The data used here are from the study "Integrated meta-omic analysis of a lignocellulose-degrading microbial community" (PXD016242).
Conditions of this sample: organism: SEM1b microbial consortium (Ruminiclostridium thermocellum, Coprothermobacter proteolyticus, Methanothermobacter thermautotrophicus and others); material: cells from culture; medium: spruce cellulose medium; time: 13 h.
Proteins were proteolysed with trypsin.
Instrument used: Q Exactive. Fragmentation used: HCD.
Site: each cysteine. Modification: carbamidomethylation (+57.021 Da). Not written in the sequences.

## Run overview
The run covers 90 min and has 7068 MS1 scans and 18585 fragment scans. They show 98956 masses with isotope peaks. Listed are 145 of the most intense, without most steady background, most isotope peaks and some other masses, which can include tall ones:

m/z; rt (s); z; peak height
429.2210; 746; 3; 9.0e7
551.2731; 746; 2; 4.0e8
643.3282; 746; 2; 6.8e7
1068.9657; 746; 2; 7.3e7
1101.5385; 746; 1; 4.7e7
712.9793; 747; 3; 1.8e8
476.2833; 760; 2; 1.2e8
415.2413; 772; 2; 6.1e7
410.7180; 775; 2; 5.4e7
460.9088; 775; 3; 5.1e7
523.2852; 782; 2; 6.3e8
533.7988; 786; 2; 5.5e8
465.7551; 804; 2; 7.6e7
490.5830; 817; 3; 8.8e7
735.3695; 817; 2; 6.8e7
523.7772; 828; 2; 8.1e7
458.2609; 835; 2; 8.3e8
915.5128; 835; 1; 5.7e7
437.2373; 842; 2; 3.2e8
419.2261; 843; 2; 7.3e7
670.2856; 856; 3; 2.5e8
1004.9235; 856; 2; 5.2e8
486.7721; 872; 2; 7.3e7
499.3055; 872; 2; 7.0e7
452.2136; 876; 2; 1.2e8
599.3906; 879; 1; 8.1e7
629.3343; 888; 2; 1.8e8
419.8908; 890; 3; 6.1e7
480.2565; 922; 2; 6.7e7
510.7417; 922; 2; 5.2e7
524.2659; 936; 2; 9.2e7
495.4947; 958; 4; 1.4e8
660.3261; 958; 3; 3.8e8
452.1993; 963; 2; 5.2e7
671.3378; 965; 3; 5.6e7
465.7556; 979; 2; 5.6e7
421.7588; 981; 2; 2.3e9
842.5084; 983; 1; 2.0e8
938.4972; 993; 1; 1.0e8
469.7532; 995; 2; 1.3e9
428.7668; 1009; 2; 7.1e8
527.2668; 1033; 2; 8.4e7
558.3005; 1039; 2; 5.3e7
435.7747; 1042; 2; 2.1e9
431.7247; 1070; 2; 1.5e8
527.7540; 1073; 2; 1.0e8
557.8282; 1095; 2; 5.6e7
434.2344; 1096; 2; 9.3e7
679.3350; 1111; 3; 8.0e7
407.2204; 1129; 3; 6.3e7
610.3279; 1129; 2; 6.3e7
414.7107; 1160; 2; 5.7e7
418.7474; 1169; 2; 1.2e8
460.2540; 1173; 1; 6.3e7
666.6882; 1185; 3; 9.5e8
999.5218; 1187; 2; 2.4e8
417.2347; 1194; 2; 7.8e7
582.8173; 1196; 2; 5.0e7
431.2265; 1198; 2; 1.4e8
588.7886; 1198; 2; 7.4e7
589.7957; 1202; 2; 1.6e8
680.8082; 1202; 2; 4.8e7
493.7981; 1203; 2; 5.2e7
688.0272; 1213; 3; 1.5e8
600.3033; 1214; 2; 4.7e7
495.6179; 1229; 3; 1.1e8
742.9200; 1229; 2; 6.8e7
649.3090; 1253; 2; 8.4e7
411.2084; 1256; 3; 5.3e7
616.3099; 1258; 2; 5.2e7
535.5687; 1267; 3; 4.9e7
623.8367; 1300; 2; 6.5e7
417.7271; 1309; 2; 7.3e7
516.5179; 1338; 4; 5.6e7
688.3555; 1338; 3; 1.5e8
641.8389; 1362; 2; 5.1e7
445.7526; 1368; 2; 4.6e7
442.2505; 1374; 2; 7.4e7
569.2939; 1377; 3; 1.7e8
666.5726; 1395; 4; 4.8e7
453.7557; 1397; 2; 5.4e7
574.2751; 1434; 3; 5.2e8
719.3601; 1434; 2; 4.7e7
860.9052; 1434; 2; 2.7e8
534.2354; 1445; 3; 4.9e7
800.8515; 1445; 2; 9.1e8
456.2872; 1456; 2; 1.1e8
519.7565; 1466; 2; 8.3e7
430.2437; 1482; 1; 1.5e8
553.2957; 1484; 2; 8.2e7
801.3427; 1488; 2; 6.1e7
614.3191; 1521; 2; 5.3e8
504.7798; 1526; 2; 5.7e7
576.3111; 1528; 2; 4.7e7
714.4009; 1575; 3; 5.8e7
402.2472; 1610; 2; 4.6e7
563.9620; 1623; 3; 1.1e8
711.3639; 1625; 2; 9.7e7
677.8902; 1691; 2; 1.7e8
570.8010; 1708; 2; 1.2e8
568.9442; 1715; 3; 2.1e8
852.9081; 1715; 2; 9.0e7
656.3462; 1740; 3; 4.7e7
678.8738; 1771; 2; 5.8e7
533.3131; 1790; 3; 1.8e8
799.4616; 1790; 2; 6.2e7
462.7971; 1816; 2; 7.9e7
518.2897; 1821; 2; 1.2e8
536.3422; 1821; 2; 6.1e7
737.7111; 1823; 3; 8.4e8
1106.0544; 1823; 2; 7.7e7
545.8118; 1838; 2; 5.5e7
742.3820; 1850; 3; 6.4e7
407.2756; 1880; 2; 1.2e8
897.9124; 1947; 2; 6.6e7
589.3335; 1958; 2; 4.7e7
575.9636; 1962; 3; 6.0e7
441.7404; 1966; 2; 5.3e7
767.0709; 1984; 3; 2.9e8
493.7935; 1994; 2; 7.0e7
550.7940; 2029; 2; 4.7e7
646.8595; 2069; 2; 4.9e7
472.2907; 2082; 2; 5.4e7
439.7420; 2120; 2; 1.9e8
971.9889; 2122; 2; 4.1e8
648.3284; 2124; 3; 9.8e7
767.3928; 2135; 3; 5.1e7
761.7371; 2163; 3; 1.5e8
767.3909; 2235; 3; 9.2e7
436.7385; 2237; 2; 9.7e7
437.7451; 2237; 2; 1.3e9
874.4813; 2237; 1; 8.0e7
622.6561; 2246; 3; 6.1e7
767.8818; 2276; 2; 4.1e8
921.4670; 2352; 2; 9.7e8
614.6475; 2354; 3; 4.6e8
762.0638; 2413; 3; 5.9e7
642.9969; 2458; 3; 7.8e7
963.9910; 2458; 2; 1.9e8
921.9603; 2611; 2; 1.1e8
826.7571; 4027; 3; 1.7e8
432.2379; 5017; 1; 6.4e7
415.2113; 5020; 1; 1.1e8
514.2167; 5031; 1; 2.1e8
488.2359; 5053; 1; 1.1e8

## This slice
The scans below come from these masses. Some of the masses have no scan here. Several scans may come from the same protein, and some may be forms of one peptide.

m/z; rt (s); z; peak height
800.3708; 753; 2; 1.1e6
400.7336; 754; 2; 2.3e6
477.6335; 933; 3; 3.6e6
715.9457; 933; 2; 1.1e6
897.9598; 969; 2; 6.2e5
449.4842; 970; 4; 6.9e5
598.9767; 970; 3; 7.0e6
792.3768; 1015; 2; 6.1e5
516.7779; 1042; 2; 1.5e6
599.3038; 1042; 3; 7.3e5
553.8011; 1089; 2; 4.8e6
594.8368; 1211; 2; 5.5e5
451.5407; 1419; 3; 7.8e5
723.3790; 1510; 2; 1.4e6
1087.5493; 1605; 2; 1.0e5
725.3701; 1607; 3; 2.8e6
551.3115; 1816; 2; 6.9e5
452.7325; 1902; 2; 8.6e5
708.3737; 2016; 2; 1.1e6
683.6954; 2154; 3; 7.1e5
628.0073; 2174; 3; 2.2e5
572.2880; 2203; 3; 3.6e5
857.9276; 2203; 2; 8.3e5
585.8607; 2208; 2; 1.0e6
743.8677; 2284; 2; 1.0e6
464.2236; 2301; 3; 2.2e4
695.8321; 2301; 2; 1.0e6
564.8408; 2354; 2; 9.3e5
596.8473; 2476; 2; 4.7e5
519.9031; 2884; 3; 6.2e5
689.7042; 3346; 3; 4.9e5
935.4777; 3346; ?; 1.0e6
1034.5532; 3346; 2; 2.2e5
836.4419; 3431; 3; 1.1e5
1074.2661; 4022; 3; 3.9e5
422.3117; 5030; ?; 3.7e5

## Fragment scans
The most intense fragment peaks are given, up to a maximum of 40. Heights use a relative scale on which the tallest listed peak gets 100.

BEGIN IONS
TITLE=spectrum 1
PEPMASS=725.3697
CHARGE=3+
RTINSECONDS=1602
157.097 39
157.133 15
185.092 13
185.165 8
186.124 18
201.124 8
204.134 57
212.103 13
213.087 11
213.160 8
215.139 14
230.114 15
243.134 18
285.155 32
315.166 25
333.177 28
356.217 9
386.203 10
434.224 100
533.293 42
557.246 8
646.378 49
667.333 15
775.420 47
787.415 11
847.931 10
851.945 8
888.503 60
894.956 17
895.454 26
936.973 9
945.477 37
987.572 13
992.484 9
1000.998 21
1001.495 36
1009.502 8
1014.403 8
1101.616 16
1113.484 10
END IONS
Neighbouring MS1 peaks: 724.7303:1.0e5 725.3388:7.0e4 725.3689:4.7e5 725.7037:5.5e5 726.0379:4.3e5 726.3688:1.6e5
Best candidate: GVQTSENNDKNVLELVTEGK (near certain)
Annotated peaks:
ion	m/z
y4	434.224
y8	888.503
y2	204.134
y6	646.378
y7	775.420
y5	533.293
b2	157.097
y17++	945.477
y18-NH3++ 13C	1001.495
b3	285.155
y3	333.177
y16++ 13C	895.454
y3-H2O	315.166
y18-NH3++	1000.998
y2-H2O	186.124
internal-LE	243.134
y16++	894.956
y10	1101.616
internal-QT	230.114
internal-LE-CO	215.139
internal-QT-H2O	212.103
y9	987.572
b4	386.203
internal-LEL	356.217
y18++	1009.502
internal-VL	213.160
internal-VL-CO	185.165
internal-VT	201.124

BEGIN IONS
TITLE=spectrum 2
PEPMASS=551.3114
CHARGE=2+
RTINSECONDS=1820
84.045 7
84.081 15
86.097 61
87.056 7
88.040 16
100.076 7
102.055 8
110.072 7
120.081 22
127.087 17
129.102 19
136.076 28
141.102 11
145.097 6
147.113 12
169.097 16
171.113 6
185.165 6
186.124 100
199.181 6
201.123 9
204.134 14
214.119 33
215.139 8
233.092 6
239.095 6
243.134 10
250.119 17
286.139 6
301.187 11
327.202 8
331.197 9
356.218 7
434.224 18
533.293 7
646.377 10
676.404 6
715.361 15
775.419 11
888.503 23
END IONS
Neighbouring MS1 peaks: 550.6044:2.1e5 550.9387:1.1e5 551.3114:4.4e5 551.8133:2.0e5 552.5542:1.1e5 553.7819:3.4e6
Against scan 1, this peptide measures about 1072.48 Da lighter. Shared peaks include that scan's y2, y4, y5, y6, y7 and y8.
Best candidate: NVLELVTEGK (near certain)
Annotated peaks:
ion	m/z
a2	186.124
immonium L/I	86.097
b2	214.119
y8	888.503
y1-H2O	129.102
y4	434.224
immonium K-NH3	84.081
y2	204.134
y1	147.113
y7	775.419
internal-LE	243.134
y6	646.377
internal-VT	201.123
immonium E	102.055
internal-LE-CO	215.139
b3	327.202
immonium E-H2O	84.045
internal-LEL	356.218
a1	87.056
y5	533.293

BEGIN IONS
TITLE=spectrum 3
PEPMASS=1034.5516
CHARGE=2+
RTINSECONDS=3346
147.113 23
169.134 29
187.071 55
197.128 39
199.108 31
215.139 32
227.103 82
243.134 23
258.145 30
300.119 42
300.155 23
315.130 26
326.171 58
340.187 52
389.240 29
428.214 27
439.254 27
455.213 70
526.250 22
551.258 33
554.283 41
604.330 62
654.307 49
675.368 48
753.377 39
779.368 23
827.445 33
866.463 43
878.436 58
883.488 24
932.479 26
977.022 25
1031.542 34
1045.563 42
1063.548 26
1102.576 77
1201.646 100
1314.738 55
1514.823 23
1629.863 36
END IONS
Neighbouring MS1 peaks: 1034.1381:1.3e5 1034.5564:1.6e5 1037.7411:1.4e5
Best candidate: VPELDAQIVAENIASQLEK with an M+1 precursor (near certain)
Annotated peaks:
ion	m/z
y11	1201.646
internal-PE	227.103
y10	1102.576
internal-PELD	455.213
y5	604.330
b3	326.171
internal-DA	187.071
y12	1314.738
internal-PEL	340.187
internal-PELDAQ	654.307
y6	675.368
b8	866.463
b5	554.283
b7	753.377
b2	197.128
y9	1031.542
internal-EL-CO	215.139
internal-PE-CO	199.108
y2-H2O	258.145
y3	389.240
a2	169.134
internal-LDAQ	428.214
b4	439.254
internal-DAQ	315.130
internal-EL	243.134
internal-LDA	300.155
y1	147.113
internal-PELDA	526.250

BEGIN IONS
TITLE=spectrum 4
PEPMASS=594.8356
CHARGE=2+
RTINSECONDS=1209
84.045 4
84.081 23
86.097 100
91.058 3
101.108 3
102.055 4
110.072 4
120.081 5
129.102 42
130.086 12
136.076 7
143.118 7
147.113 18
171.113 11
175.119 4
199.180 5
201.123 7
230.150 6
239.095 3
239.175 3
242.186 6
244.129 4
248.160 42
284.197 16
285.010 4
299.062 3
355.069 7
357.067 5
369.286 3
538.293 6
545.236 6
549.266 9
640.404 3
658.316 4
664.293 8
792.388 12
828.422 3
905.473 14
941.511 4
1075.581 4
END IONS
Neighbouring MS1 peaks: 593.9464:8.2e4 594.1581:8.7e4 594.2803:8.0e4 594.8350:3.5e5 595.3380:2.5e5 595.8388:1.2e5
Best candidate: IGIIKDWDTK (near certain)
Annotated peaks:
ion	m/z
immonium L/I	86.097
y2	248.160
y1-H2O	129.102
immonium K-NH3	84.081
y1	147.113
b3	284.197
y7	905.473
y6	792.388
y1-NH3	130.086
b2	171.113
y4	549.266
y5	664.293
a2	143.118
y9++	538.293
y2-H2O	230.150
internal-IK	242.186
internal-KDWD	545.236
internal-KD	244.129
b8	941.511
y9	1075.581
immonium K	101.108
b6	640.404

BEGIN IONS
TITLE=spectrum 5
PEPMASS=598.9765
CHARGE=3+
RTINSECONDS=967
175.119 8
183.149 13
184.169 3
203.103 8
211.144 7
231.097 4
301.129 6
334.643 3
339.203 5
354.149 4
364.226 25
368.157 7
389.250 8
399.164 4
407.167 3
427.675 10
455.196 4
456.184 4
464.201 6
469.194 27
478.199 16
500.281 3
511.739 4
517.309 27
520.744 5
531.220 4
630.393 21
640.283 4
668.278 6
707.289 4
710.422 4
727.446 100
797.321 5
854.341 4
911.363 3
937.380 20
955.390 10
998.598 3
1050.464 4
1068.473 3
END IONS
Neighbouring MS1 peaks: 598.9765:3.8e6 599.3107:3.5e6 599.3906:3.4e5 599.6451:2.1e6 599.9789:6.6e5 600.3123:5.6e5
Best candidate: TEHYHEGTIPLQTLR (near certain)
Annotated peaks:
ion	m/z
y6	727.446
b8-H2O++	469.194
y4	517.309
y6++	364.226
y5	630.393
b8-H2O	937.380
b8++	478.199
internal-IP-CO	183.149
b7++	427.675
b8	955.390
y3	389.250
y1	175.119
a2	203.103
b3	368.157
internal-IP	211.144
internal-HY	301.129
b5	668.278
b6	797.321
internal-PLQ	339.203
b2	231.097
y6-NH3	710.422
b6++	399.164
b9-H2O	1050.464
b4	531.220
b7	854.341
a5	640.283
y4-NH3	500.281
y9	998.598
b9	1068.473
b5++	334.643

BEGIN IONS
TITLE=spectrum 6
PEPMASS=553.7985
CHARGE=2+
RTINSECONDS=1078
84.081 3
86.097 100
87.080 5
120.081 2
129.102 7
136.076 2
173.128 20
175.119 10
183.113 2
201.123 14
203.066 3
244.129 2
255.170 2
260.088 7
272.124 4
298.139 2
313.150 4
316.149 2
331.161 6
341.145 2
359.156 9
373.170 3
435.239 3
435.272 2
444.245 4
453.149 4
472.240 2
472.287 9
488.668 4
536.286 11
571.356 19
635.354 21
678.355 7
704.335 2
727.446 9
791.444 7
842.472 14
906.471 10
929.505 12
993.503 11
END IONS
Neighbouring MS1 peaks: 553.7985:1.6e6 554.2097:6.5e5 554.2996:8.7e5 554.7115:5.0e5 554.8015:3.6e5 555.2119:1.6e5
Best candidate: ISDGVVTLM[Oxidation]R (near certain)
Annotated peaks:
ion	m/z
immonium L/I	86.097
y5	635.354
a2	173.128
y5-CH4SO	571.356
b2	201.123
y8-CH4SO	842.472
y9-CH4SO	929.505
y4	536.286
y9	993.503
y1	175.119
y8	906.471
y7-CH4SO	727.446
internal-SDGV	359.156
y4-CH4SO	472.287
internal-SDG	260.088
y7	791.444
internal-DGV	272.124
a5	444.245
b4	373.170
internal-SD	203.066
y3	435.239
b3-H2O	298.139
b2-H2O	183.113
b5	472.240
b3	316.149

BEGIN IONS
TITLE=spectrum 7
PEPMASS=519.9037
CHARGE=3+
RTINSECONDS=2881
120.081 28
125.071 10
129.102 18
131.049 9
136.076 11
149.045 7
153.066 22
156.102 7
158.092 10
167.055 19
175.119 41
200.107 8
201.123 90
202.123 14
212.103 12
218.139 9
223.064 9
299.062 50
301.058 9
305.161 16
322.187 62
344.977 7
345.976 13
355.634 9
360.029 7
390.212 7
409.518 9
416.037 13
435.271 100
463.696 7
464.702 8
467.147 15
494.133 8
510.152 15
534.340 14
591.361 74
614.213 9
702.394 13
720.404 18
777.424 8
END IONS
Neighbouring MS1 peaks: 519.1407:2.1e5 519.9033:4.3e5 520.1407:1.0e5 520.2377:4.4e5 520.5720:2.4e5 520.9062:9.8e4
Best candidate: unidentified

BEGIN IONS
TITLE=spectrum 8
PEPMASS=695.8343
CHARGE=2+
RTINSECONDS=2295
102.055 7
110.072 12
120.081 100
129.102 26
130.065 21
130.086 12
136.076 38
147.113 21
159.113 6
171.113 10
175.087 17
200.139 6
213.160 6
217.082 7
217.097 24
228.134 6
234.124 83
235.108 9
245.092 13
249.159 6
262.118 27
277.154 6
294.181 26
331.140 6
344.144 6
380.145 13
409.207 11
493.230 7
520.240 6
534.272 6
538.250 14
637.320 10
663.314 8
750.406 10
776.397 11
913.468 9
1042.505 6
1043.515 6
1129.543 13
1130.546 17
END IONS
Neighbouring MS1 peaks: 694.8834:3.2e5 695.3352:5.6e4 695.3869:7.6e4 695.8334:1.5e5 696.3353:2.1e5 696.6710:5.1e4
Best candidate: NFSEYLVEDFK (near certain)
Annotated peaks:
ion	m/z
immonium F	120.081
a2	234.124
immonium Y	136.076
b2	262.118
y1-H2O	129.102
y2	294.181
internal-FS-H2O	217.097
y1	147.113
y9 13C	1130.546
y4	538.250
internal-SEY	380.145
y9	1129.543
b2-NH3	245.092
y1-NH3	130.086
y3	409.207
y5	637.320
y6	750.406
internal-FS	235.108
y7	913.468
internal-SEYL	493.230
internal-SE	217.082
immonium E	102.055
y4-H2O	520.240
y2-NH3	277.154
y8 13C	1043.515
internal-VED	344.144
y8	1042.505
b3-H2O	331.140
internal-LV	213.160

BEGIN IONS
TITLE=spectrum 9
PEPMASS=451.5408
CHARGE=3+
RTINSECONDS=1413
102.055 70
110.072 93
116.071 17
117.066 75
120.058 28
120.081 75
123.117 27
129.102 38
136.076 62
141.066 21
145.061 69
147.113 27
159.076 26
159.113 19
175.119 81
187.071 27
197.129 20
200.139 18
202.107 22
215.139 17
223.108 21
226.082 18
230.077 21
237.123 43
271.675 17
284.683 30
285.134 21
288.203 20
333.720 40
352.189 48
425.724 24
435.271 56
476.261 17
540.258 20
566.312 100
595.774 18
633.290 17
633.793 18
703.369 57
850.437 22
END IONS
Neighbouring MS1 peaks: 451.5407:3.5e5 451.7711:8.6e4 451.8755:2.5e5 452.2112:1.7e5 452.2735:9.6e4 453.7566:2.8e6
Best candidate: SGENDFHMFIR (near certain)
Annotated peaks:
ion	m/z
y4	566.312
immonium H	110.072
y1	175.119
immonium F	120.081
a2	117.066
immonium E	102.055
b2	145.061
y5	703.369
y3	435.271
y5++	352.189
internal-GE	187.071
internal-GE-CO	159.076
y6++	425.724
y6	850.437
internal-ND	230.077
internal-FH	285.134
y2	288.203
y8++	540.258
y10++ 13C	633.793
y9-H2O++	595.774
y10++	633.290

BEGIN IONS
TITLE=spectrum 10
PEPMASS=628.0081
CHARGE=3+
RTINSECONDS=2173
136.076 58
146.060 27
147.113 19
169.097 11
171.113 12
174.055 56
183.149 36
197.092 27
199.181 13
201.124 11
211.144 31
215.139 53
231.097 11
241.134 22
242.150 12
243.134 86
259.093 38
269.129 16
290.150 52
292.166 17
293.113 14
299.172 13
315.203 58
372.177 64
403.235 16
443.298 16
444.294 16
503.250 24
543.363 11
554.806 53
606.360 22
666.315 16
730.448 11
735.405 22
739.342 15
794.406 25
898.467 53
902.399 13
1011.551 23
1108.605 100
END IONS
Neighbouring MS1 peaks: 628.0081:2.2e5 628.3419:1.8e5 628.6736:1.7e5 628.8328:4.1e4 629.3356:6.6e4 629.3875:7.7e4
Best candidate: VW[Trp->Kynurenin]LEELPLYEYKPAK (very likely)
Annotated peaks:
ion	m/z
y9	1108.605
internal-LE	243.134
internal-LEE	372.177
immonium Y	136.076
y3	315.203
y9++	554.806
y7	898.467
internal-LE-CO	215.139
b2	290.150
internal-EE	259.093
internal-LP-CO	183.149
internal-LP	211.144
internal-PLYEYK	794.406
internal-PLYE	503.250
y8	1011.551
y5	606.360
y6	735.405
y1	147.113
internal-YK	292.166
y4	443.298
b3	403.235
internal-PLYEY	666.315
internal-YE	293.113
internal-PA	169.097
y2-NH3	201.124
internal-EE-CO	231.097

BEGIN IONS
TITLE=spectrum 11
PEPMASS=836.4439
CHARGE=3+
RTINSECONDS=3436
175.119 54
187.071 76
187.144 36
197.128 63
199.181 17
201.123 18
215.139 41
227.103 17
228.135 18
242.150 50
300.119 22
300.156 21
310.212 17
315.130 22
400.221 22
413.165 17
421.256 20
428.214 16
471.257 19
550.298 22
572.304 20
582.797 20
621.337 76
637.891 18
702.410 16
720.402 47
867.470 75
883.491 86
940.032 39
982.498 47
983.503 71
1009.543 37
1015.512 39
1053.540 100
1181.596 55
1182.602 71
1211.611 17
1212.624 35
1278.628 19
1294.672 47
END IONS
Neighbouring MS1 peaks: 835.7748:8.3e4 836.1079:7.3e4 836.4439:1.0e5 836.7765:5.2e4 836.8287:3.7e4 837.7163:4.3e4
Best candidate: VSGGGITVTGGEPVLQADFVAEVFR with an M+2 precursor (near certain)
Annotated peaks:
ion	m/z
y9	1053.540
internal-GE	187.071
y5	621.337
y7	867.470
y8 13C	983.503
y10 13C	1182.602
internal-PV	197.128
y10	1181.596
y1	175.119
internal-LQ	242.150
y6	720.402
y8	982.498
y11	1294.672
internal-IT	215.139
b12	1015.512
internal-IT-CO	187.144
b14 13C	1212.624
internal-QAD	315.130
y4	550.298
internal-VAE	300.156
y3	421.256
y10-NH3++	582.797
b7	572.304
b6	471.257
internal-GGI	228.135
internal-TV	201.123
internal-PVL	310.212
internal-EP	227.103
b14	1211.611
internal-LQAD	428.214

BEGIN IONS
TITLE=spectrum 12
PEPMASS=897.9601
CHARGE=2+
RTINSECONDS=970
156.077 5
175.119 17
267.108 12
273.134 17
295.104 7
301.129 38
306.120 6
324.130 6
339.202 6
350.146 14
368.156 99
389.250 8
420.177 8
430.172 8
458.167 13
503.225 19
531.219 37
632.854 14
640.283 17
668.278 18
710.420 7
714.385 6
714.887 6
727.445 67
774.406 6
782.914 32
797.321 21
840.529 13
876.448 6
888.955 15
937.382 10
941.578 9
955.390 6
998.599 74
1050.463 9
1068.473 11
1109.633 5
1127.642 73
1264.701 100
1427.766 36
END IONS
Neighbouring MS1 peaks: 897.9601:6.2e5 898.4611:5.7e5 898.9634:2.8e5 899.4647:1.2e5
Same neutral mass as scan 5, at another charge and at about the same time. Shared peaks include scan 5's b5, b6, b8, b9, y1, y3, y6 and y9.
Best candidate: TEHYHEGTIPLQTLR (near certain)
Annotated peaks:
ion	m/z
y11	1264.701
b3	368.156
y9	998.599
y10	1127.642
y6	727.445
internal-HY	301.129
b4	531.219
y12	1427.766
y13++	782.914
b6	797.321
a4	503.225
b5	668.278
internal-HY-CO	273.134
y1	175.119
a5	640.283
precursor-H2O++	888.955
y11++	632.854
b3-H2O	350.146
y7	840.529
internal-EH	267.108
b9	1068.473
b8-H2O	937.382
b9-H2O	1050.463
y8	941.578
y3	389.250
internal-EHY	430.172
y6-NH3	710.420
y12++ 13C	714.887
internal-HEG-H2O	306.120
b8	955.390
y12++	714.385
y13-NH3++	774.406
internal-PLQ	339.202
internal-HEG	324.130
y10-H2O	1109.633

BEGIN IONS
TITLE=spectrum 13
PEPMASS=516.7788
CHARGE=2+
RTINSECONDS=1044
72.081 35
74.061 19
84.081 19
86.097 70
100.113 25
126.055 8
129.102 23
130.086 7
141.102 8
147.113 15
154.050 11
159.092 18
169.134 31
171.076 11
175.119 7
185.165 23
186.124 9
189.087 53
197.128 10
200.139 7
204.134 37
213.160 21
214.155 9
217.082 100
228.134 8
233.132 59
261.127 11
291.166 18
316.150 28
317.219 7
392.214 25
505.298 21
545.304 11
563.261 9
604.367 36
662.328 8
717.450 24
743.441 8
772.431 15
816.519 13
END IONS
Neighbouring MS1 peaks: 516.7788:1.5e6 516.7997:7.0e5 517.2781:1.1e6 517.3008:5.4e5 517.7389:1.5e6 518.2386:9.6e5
Best candidate: M[Oxidation]ININNIGK (near certain)
Annotated peaks:
ion	m/z
immonium L/I	86.097
a2	233.132
y2	204.134
y1-H2O	129.102
immonium K-NH3	84.081
y1	147.113
y7	772.431
y5	545.304
b2	261.127
b2-CH4SO	197.128
y2-H2O	186.124
y3	317.219
y1-NH3	130.086
Probable second peptide in the scan: SEVIVITSGK (2+), giving b2 217.082, y3 291.166, b3 316.150, y4 392.214, y5 505.298, y6 604.367, y7 717.450, y8 816.519

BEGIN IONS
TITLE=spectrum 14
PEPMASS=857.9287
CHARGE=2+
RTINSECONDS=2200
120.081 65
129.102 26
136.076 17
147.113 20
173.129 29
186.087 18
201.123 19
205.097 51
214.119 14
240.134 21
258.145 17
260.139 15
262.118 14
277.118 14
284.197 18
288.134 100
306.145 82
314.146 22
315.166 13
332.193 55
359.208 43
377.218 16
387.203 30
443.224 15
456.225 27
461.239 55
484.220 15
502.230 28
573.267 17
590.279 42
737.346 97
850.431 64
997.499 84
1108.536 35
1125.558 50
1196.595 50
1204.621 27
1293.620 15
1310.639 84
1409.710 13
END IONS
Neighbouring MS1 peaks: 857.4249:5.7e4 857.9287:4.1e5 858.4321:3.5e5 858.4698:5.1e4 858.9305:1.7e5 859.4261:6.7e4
Best candidate: FGTVNAQFIFEEGQK (near certain)
Annotated peaks:
ion	m/z
b3-H2O	288.134
y6	737.346
y8	997.499
y11	1310.639
b3	306.145
immonium F	120.081
y7	850.431
y3	332.193
y4	461.239
b2	205.097
y10	1196.595
y5	590.279
b4-H2O	387.203
internal-TV-CO	173.129
b5-NH3	502.230
y1-H2O	129.102
internal-NAQ	314.146
y1	147.113
internal-TV	201.123
internal-NA	186.087
y2-NH3	258.145
b6-NH3	573.267
y4-H2O	443.224
y11-NH3	1293.620
internal-VN	214.119
internal-FE	277.118
y3-NH3	315.166
y12	1409.710

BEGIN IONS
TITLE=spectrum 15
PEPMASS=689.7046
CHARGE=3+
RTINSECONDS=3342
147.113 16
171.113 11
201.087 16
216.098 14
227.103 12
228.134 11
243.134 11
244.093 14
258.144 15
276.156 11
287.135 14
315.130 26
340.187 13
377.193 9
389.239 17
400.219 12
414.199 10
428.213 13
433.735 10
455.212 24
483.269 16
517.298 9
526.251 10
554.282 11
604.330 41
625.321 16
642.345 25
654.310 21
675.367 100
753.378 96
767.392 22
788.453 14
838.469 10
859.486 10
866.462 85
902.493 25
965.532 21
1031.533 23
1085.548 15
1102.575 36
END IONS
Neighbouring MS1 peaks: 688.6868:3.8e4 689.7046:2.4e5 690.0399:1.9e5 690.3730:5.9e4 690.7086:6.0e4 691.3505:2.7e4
Best candidate: VPELDAQIVAENIASQLEK (near certain)
Annotated peaks:
ion	m/z
y6	675.367
b7	753.378
b8	866.462
y5	604.330
y10	1102.575
internal-DAQ	315.130
y8	902.493
internal-PELD	455.212
y9	1031.533
internal-PELDAQ	654.310
b9	965.532
y3	389.239
internal-AE	201.087
b6	625.321
y1	147.113
y10-NH3	1085.548
y2-H2O	258.144
y7	788.453
internal-SQ	216.098
internal-EN	244.093
internal-ASQ	287.135
internal-PEL	340.187
internal-LDAQ	428.213
internal-PE	227.103
internal-IASQ	400.219
b5	554.282
internal-EL	243.134
internal-NI	228.134
y2	276.156
internal-VA	171.113
internal-PELDA	526.251
a8	838.469
internal-VAEN	414.199
y4	517.298

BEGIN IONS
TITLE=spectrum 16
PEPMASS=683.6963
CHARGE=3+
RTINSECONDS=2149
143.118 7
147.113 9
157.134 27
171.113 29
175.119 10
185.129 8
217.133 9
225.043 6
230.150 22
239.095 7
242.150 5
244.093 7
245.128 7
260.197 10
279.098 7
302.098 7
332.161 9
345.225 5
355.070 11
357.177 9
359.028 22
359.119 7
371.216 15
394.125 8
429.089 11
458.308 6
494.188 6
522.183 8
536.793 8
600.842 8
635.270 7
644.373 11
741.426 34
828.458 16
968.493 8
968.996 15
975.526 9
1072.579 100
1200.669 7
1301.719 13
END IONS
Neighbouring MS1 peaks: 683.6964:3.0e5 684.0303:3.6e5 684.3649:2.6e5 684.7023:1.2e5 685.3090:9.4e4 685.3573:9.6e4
Best candidate: LGADDYITKPFSPGELVAR (near certain)
Annotated peaks:
ion	m/z
y10	1072.579
y7	741.426
b2	171.113
internal-TK	230.150
y8	828.458
y7++	371.216
y18++ 13C	968.996
y12	1301.719
y6	644.373
y1	175.119
internal-PFS	332.161
b4	357.177
y9	975.526
internal-PF-CO	217.133
y11++	600.842
internal-DDY	394.125
y18++	968.493
y10++	536.793
internal-PF	245.128
internal-ADD	302.098
internal-DY	279.098
a2	143.118
b6	635.270
internal-GADD	359.119
y11	1200.669
internal-GAD	244.093
y4	458.308
y3	345.225
b3	242.150

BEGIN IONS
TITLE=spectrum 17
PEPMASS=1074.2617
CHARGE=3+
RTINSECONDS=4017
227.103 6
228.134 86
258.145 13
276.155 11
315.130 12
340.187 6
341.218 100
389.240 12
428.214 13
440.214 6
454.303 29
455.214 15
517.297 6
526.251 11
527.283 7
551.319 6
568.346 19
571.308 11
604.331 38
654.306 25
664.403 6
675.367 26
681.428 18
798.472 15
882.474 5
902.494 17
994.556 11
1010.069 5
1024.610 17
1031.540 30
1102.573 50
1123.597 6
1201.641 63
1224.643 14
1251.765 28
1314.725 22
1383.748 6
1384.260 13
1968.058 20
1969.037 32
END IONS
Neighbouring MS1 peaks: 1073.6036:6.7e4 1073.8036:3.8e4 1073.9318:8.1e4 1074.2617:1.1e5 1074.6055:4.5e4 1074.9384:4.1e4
Best candidate: NILINITEIKVPELDAQ[Deamidated]IVAENIASQLEK with an M+1 precursor (very likely)
Annotated peaks:
ion	m/z
b3	341.218
b2	228.134
y11	1201.641
y10	1102.573
y5	604.331
y9	1031.540
b4	454.303
b11	1251.765
y6	675.367
y12	1314.725
b5	568.346
b6	681.428
y8	902.494
b9	1024.610
internal-PELD	455.214
y25++ 13C	1384.260
y2-H2O	258.145
internal-AENI	428.214
internal-AEN	315.130
y3	389.240
y2	276.155
internal-PELDA	526.251
y4	517.297
b6-NH3	664.403
b5-NH3	551.319
internal-PEL	340.187
y25++	1383.748
internal-PE	227.103
b18++	1010.069

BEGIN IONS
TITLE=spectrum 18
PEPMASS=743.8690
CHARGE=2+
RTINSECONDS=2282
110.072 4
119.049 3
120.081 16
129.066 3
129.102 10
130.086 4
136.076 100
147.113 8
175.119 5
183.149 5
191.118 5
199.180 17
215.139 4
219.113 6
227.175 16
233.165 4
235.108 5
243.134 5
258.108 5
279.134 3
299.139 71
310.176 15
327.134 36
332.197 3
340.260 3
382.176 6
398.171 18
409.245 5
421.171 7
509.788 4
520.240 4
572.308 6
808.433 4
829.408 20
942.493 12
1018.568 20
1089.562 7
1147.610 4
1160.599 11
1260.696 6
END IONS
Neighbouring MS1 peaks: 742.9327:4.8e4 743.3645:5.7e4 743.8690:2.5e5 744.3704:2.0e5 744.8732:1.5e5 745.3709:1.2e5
Best candidate: YYAFLGAEYVYK (near certain)
Annotated peaks:
ion	m/z
immonium Y	136.076
a2	299.139
b2	327.134
y7	829.408
b3	398.171
immonium F	120.081
y2	310.176
y8	942.493
y10	1160.599
y1-H2O	129.102
y1	147.113
y9	1089.562
internal-GAEY	421.171
y4	572.308
internal-YAF	382.176
internal-AF	219.113
internal-YA	235.108
internal-GAE	258.108
y3	409.245
internal-AF-CO	191.118
y1-NH3	130.086
internal-GA	129.066
internal-AFL	332.197

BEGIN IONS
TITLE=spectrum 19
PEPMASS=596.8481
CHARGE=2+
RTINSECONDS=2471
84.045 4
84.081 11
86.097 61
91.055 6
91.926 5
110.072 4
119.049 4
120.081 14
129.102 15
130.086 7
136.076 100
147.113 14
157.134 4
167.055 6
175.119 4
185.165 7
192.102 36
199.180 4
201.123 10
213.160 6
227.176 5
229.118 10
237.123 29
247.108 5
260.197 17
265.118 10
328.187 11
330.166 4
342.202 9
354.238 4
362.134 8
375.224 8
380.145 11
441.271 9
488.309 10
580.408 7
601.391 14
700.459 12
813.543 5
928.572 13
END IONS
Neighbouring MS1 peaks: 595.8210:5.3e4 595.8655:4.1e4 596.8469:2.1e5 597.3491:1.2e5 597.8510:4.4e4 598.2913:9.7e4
Best candidate: YTDLVLLDIK (near certain)
Annotated peaks:
ion	m/z
immonium Y	136.076
immonium L/I	86.097
a2	237.123
y2	260.197
y1-H2O	129.102
y1	147.113
y5	601.391
y8	928.572
y6	700.459
b3	380.145
immonium K-NH3	84.081
internal-DLV	328.187
y4	488.309
internal-DL-CO	201.123
internal-DL	229.118
b2	265.118
internal-LLD	342.202
internal-DLVL	441.271
b3-H2O	362.134
y3	375.224
y1-NH3	130.086
internal-LV-CO	185.165
internal-LV	213.160
y7	813.543
b2-H2O	247.108
internal-LL	227.176
internal-LL-CO	199.180
internal-TDL	330.166

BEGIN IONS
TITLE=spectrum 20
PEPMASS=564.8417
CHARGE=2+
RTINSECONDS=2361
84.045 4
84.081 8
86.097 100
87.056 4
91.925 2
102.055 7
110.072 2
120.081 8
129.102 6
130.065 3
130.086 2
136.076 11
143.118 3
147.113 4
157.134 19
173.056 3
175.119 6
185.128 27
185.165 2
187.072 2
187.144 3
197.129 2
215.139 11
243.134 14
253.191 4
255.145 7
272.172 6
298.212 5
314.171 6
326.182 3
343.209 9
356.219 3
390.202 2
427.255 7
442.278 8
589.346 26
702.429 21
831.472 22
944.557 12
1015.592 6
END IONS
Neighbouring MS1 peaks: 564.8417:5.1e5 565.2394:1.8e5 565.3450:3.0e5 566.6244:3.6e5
Best candidate: IAIEIFVAPR (near certain)
Annotated peaks:
ion	m/z
immonium L/I	86.097
b2	185.128
y5	589.346
y7	831.472
y6	702.429
a2	157.134
internal-IE	243.134
y8	944.557
internal-IE-CO	215.139
y3	343.209
immonium F	120.081
y4	442.278
y2-NH3	255.145
immonium E	102.055
b4	427.255
y1	175.119
y9	1015.592
internal-AIE	314.171
y2	272.172
b3	298.212
immonium E-H2O	84.045
y3-NH3	326.182
internal-IEI	356.219
internal-EIF	390.202

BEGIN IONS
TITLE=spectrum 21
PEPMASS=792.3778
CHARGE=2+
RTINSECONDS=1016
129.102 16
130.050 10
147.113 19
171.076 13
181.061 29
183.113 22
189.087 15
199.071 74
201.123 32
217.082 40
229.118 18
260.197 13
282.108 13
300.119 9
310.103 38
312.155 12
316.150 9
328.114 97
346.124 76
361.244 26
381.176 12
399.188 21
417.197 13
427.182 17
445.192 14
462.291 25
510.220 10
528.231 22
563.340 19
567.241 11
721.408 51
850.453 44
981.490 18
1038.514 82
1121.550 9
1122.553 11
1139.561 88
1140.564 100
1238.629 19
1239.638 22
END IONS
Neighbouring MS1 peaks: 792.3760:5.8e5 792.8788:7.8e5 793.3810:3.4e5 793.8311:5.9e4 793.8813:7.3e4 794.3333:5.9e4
Best candidate: ESEVTGMEGTTTTLK (near certain)
Annotated peaks:
ion	m/z
y11 13C	1140.564
b3-H2O	328.114
y11	1139.561
y10	1038.514
b3	346.124
b2-H2O	199.071
y7	721.408
y8	850.453
b2	217.082
internal-VT	201.123
y3	361.244
y4	462.291
b5-H2O	528.231
internal-VT-H2O	183.113
y12 13C	1239.638
y5	563.340
y1	147.113
y12	1238.629
y9	981.490
internal-EV	229.118
b4-H2O	427.182
y1-H2O	129.102
a2	189.087
b4	445.192
y2	260.197
a4	417.197
y11-H2O 13C	1122.553
y11-H2O	1121.550
internal-SEV	316.150

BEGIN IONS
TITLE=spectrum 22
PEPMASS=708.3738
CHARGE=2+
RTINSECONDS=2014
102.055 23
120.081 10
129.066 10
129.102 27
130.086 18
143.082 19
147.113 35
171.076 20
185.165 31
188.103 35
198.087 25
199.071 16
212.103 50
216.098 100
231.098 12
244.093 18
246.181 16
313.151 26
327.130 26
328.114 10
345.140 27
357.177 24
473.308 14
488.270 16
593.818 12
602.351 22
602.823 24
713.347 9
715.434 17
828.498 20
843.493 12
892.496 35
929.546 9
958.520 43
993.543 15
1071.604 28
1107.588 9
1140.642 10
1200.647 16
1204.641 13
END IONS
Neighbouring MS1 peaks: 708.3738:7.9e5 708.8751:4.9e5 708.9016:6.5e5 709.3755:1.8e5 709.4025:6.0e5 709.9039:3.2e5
Best candidate: NTEIDQIENIVK (near certain)
Annotated peaks:
ion	m/z
b2	216.098
y8	958.520
a2	188.103
y1	147.113
y9	1071.604
b3	345.140
y1-H2O	129.102
b3-H2O	327.130
b2-H2O	198.087
internal-IDQ	357.177
immonium E	102.055
y5	602.351
internal-DQ	244.093
y1-NH3	130.086
y6	715.434
y10	1200.647
b2-NH3	199.071
y2	246.181
y4	473.308
internal-TE	231.098
y7	843.493
b3-NH3	328.114

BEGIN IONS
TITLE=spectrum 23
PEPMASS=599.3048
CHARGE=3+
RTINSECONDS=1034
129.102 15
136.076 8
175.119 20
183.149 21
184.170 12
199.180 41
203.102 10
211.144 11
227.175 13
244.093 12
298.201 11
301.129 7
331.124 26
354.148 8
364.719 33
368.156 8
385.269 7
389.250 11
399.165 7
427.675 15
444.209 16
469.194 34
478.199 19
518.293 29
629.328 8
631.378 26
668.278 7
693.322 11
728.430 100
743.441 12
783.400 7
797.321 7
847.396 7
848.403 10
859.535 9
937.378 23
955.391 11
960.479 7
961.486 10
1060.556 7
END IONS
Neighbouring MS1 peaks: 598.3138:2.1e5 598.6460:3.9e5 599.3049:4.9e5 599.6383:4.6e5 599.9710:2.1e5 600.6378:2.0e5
Relative to scan 5, the neutral mass is about 0.98 Da heavier. Recurring here: that scan's b5, b6, b6++, b7++, b8, b8++, y1 and y3. Moved by the same mass, divided by the ion's charge: that scan's y4 to 518.293, y5 to 631.378, y6 to 728.430, y6++ to 364.719.
Best candidate: TEHYHEGTIPLQ[Deamidated]TLR (near certain)
Annotated peaks:
ion	m/z
y6	728.430
b8-H2O++	469.194
y6++	364.719
y4	518.293
y5	631.378
b8-H2O	937.378
internal-IP-CO	183.149
y1	175.119
b8++	478.199
b7++	427.675
y3	389.250
internal-IP	211.144
b8	955.391
a2	203.102
b3	368.156
immonium Y	136.076
b6	797.321
b5	668.278
internal-HY	301.129
y13++	783.400
b6++	399.165

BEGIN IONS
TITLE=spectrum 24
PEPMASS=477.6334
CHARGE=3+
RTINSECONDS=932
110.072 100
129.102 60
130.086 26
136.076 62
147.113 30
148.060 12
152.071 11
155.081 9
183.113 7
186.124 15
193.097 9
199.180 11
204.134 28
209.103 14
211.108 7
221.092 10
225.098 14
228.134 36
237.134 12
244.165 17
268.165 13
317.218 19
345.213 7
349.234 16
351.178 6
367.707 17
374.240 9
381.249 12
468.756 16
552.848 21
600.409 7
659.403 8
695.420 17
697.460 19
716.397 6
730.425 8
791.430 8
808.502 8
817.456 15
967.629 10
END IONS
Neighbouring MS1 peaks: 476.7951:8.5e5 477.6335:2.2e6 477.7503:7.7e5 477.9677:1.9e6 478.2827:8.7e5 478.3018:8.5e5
Best candidate: INVHAAKPGLIIGK (near certain)
Annotated peaks:
ion	m/z
immonium H	110.072
y1-H2O	129.102
b2	228.134
y1	147.113
y2	204.134
y1-NH3	130.086
y11++	552.848
y3	317.218
y7	697.460
y7++	349.234
y2-H2O	186.124
internal-HA	209.103
internal-PGL	268.165
internal-PGLI	381.249
internal-VH	237.134
y10	967.629
internal-PG	155.081
y13++	659.403
y6	600.409
b2-NH3	211.108
internal-NVH	351.178

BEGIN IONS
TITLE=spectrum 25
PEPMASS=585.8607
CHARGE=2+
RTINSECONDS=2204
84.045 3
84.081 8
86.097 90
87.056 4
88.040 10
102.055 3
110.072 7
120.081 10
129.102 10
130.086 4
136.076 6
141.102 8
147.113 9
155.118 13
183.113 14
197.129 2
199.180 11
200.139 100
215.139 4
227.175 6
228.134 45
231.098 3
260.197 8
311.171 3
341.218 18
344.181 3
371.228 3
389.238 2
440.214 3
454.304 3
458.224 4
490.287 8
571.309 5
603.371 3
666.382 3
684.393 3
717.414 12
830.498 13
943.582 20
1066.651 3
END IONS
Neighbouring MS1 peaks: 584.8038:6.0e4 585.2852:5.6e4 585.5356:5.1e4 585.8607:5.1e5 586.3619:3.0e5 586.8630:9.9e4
Best candidate: NILINITEIK (near certain)
Annotated peaks:
ion	m/z
a2	200.139
immonium L/I	86.097
b2	228.134
y8	943.582
b3	341.218
y7	830.498
y6	717.414
internal-IL-CO	199.180
y1-H2O	129.102
y1	147.113
immonium K-NH3	84.081
y4	490.287
y2	260.197
internal-IL	227.175
y1-NH3	130.086
a1	87.056
internal-NITE	458.224
internal-IT	215.139
y5	603.371
immonium E-H2O	84.045
internal-TE	231.098
immonium E	102.055
y3-H2O	371.228
b4	454.304
internal-ITE	344.181
y3	389.238
internal-IT-H2O	197.129

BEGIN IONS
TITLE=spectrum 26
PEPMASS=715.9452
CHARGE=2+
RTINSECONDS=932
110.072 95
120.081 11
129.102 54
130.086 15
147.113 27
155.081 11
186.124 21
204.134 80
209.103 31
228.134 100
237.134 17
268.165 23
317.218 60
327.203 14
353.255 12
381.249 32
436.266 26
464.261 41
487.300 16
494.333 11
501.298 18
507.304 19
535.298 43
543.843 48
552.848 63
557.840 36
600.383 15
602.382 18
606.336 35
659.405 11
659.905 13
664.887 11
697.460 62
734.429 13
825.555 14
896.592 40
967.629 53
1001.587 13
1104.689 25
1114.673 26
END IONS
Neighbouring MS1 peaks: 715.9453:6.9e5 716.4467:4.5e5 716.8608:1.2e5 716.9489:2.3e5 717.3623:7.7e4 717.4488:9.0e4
Same neutral mass as scan 24, at another charge and at about the same time. The peaks in common include scan 24's b2, y1, y2, y3, y7, y10, y11++ and y13++.
Best candidate: INVHAAKPGLIIGK (near certain)
Annotated peaks:
ion	m/z
b2	228.134
immonium H	110.072
y2	204.134
y11++	552.848
y7	697.460
y3	317.218
y1-H2O	129.102
y10	967.629
b5	535.298
b4	464.261
y9	896.592
b11++	557.840
b6	606.336
internal-PGLI	381.249
internal-HA	209.103
y1	147.113
a4	436.266
b11	1114.673
y11	1104.689
internal-PGL	268.165
y2-H2O	186.124
a5	507.304
y12++	602.382
b10++	501.298
internal-VH	237.134
y1-NH3	130.086
y8	825.555
b3	327.203
b7	734.429
y13++ 13C	659.905
b10	1001.587
internal-PGLII	494.333
y13++	659.405
internal-PG	155.081

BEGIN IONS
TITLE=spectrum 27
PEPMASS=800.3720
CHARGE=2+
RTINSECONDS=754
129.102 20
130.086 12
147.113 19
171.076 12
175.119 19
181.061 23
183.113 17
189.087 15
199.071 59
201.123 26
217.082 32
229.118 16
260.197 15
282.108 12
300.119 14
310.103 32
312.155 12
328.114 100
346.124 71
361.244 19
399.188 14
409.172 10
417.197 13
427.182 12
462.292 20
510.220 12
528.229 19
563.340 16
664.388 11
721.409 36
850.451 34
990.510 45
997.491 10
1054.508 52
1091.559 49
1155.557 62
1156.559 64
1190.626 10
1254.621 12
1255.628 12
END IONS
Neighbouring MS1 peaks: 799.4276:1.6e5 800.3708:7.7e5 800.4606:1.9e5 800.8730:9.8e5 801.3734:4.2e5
Relative to scan 21, the neutral mass is about 15.99 Da heavier. The peaks in common include that scan's b3, y1, y2, y3, y4, y5, y7 and y8. Moved by the same mass: scan 21's y9 to 997.491, y10 to 1054.508, y11 to 1155.557, y12 to 1254.621.
Best candidate: ESEVTGM[Oxidation]EGTTTTLK (very likely)
Annotated peaks:
ion	m/z
b3-H2O	328.114
b3	346.124
y11 13C	1156.559
y11	1155.557
b2-H2O	199.071
y10	1054.508
y11-CH4SO	1091.559
y10-CH4SO	990.510
y7	721.409
y8	850.451
b2	217.082
internal-VT	201.123
y4	462.292
y1-H2O	129.102
b5-H2O	528.229
y3	361.244
y1	147.113
internal-VT-H2O	183.113
y5	563.340
internal-EV	229.118
a2	189.087
y2	260.197
internal-SEVT	417.197
y1-NH3	130.086
b4-H2O	427.182
y12 13C	1255.628
y12	1254.621
y6	664.388
y9	997.491
y12-CH4SO	1190.626

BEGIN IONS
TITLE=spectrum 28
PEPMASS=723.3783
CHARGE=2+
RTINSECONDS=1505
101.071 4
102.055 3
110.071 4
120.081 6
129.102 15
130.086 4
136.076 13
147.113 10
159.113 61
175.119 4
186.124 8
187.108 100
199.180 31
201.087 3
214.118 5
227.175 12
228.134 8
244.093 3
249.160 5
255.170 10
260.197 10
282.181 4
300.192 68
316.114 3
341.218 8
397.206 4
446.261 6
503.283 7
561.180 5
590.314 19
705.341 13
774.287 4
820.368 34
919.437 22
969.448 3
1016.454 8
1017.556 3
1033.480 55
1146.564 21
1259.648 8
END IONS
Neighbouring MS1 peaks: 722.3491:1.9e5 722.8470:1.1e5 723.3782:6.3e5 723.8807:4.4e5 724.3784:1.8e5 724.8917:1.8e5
Best candidate: SVLINVDDSGGEIK (near certain)
Annotated peaks:
ion	m/z
b2	187.108
b3	300.192
a2	159.113
y10	1033.480
y8	820.368
internal-LI-CO	199.180
y9	919.437
y11	1146.564
y6	590.314
y1-H2O	129.102
y7	705.341
internal-LI	227.175
y1	147.113
y2	260.197
y12	1259.648
internal-IN	228.134
internal-NV-CO	186.124
internal-LIN	341.218
y10-NH3	1016.454
y5	503.283
y4	446.261
internal-NV	214.118
b3-H2O	282.181
y1-NH3	130.086
internal-GGE	244.093
immonium E	102.055

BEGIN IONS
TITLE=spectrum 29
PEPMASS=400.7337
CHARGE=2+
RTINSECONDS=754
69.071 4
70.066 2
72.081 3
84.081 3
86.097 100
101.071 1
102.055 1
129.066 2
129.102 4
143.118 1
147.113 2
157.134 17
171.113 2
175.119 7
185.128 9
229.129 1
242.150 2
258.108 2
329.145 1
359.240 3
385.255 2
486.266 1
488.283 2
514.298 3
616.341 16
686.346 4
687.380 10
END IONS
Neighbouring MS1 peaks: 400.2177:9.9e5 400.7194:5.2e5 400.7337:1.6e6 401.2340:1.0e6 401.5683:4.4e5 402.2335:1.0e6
Best candidate: IAGAEIAR (near certain)
Annotated peaks:
ion	m/z
immonium L/I	86.097
a2	157.134
y6	616.341
y7	687.380
b2	185.128
y1	175.119
y3	359.240
internal-AG	129.066
y4	488.283
b3	242.150
internal-GAE	258.108
internal-AG-CO	101.071
y2-NH3	229.129
immonium E	102.055
internal-AGAE	329.145

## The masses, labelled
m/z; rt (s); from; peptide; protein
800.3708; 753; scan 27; ESEVTGM[Oxidation]EGTTTTLK; DUF1934 domain-containing protein (A3DGS5)
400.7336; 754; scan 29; IAGAEIAR; rpsC
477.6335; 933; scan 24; INVHAAKPGLIIGK; rpsC
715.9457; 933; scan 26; INVHAAKPGLIIGK; rpsC
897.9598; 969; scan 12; TEHYHEGTIPLQTLR; rpsC
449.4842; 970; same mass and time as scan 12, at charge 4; TEHYHEGTIPLQTLR; rpsC
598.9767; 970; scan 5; TEHYHEGTIPLQTLR; rpsC
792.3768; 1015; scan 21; ESEVTGMEGTTTTLK; DUF1934 domain-containing protein (A3DGS5)
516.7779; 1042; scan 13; M[Oxidation]ININNIGK; Uncharacterized protein (A3DJX0)
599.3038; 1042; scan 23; TEHYHEGTIPLQ[Deamidated]TLR; rpsC
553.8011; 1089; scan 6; ISDGVVTLM[Oxidation]R; DUF1934 domain-containing protein (A3DGS5)
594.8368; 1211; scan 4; IGIIKDWDTK; rpsC
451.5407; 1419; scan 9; SGENDFHMFIR; DUF1934 domain-containing protein (A3DGS5)
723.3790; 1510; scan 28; SVLINVDDSGGEIK; DUF1934 domain-containing protein (A3DGS5)
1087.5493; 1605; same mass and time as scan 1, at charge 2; GVQTSENNDKNVLELVTEGK; DUF1934 domain-containing protein (A3DGS5)
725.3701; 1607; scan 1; GVQTSENNDKNVLELVTEGK; DUF1934 domain-containing protein (A3DGS5)
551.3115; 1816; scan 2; NVLELVTEGK; DUF1934 domain-containing protein (A3DGS5)
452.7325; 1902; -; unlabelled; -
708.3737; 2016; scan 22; NTEIDQIENIVK; Uncharacterized protein (A3DJX0)
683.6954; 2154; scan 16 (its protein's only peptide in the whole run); LGADDYITKPFSPGELVAR; Stage 0 sporulation protein A homolog (A3DJY6) (rests on one peptide)
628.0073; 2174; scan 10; VW[Trp->Kynurenin]LEELPLYEYKPAK; Uncharacterized protein (A3DJX0)
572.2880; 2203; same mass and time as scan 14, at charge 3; FGTVNAQFIFEEGQK; DUF1934 domain-containing protein (A3DGS5)
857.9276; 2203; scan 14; FGTVNAQFIFEEGQK; DUF1934 domain-containing protein (A3DGS5)
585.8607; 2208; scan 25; NILINITEIK; rpsC
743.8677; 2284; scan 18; YYAFLGAEYVYK; Uncharacterized protein (A3DJX0)
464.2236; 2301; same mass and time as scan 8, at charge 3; NFSEYLVEDFK; rpsC
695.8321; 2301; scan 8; NFSEYLVEDFK; rpsC
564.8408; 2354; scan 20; IAIEIFVAPR; Uncharacterized protein (A3DJX0)
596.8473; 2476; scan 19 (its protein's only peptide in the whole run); YTDLVLLDIK; Pyruvate formate-lyase-activating enzyme (A3DCR4) (rests on one peptide)
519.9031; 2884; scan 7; unlabelled; -
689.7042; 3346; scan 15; VPELDAQIVAENIASQLEK; rpsC
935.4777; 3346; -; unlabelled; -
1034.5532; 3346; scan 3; VPELDAQIVAENIASQLEK with an M+1 precursor; rpsC
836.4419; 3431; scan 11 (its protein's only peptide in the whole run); VSGGGITVTGGEPVLQADFVAEVFR with an M+2 precursor; Pyruvate formate-lyase-activating enzyme (A3DCR4) (rests on one peptide)
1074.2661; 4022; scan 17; NILINITEIKVPELDAQ[Deamidated]IVAENIASQLEK with an M+1 precursor; rpsC
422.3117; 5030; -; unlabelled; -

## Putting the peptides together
- Scans 1, 2, 6, 9, 14, 21, 27 and 28: 7 peptides of DUF1934 domain-containing protein (Cthe_1936, A3DGS5, Acetivibrio thermocellus). These scans cover residues 11-30, 44-83, 103-116 and 128-138 of its 155 residues.
- Scans 3, 4, 5, 8, 12, 15, 17, 23, 24, 25, 26 and 29: 8 peptides of Small ribosomal subunit protein uS3 (rpsC, A3DJH8, Acetivibrio thermocellus). These scans cover residues 12-21, 28-38, 66-79, 98-126 and 157-179 of its 226 residues.
- Scans 10, 13, 18, 20 and 22: 5 peptides of Uncharacterized protein (Cthe_3053, A3DJX0, Acetivibrio thermocellus). These scans cover residues 1-9, 15-29, 48-69 and 164-175 of its 185 residues.
- Scans 11 and 19: 2 peptides of Pyruvate formate-lyase-activating enzyme (Cthe_0506, A3DCR4, Acetivibrio thermocellus). These scans cover residues 69-93 and 121-130 of its 238 residues.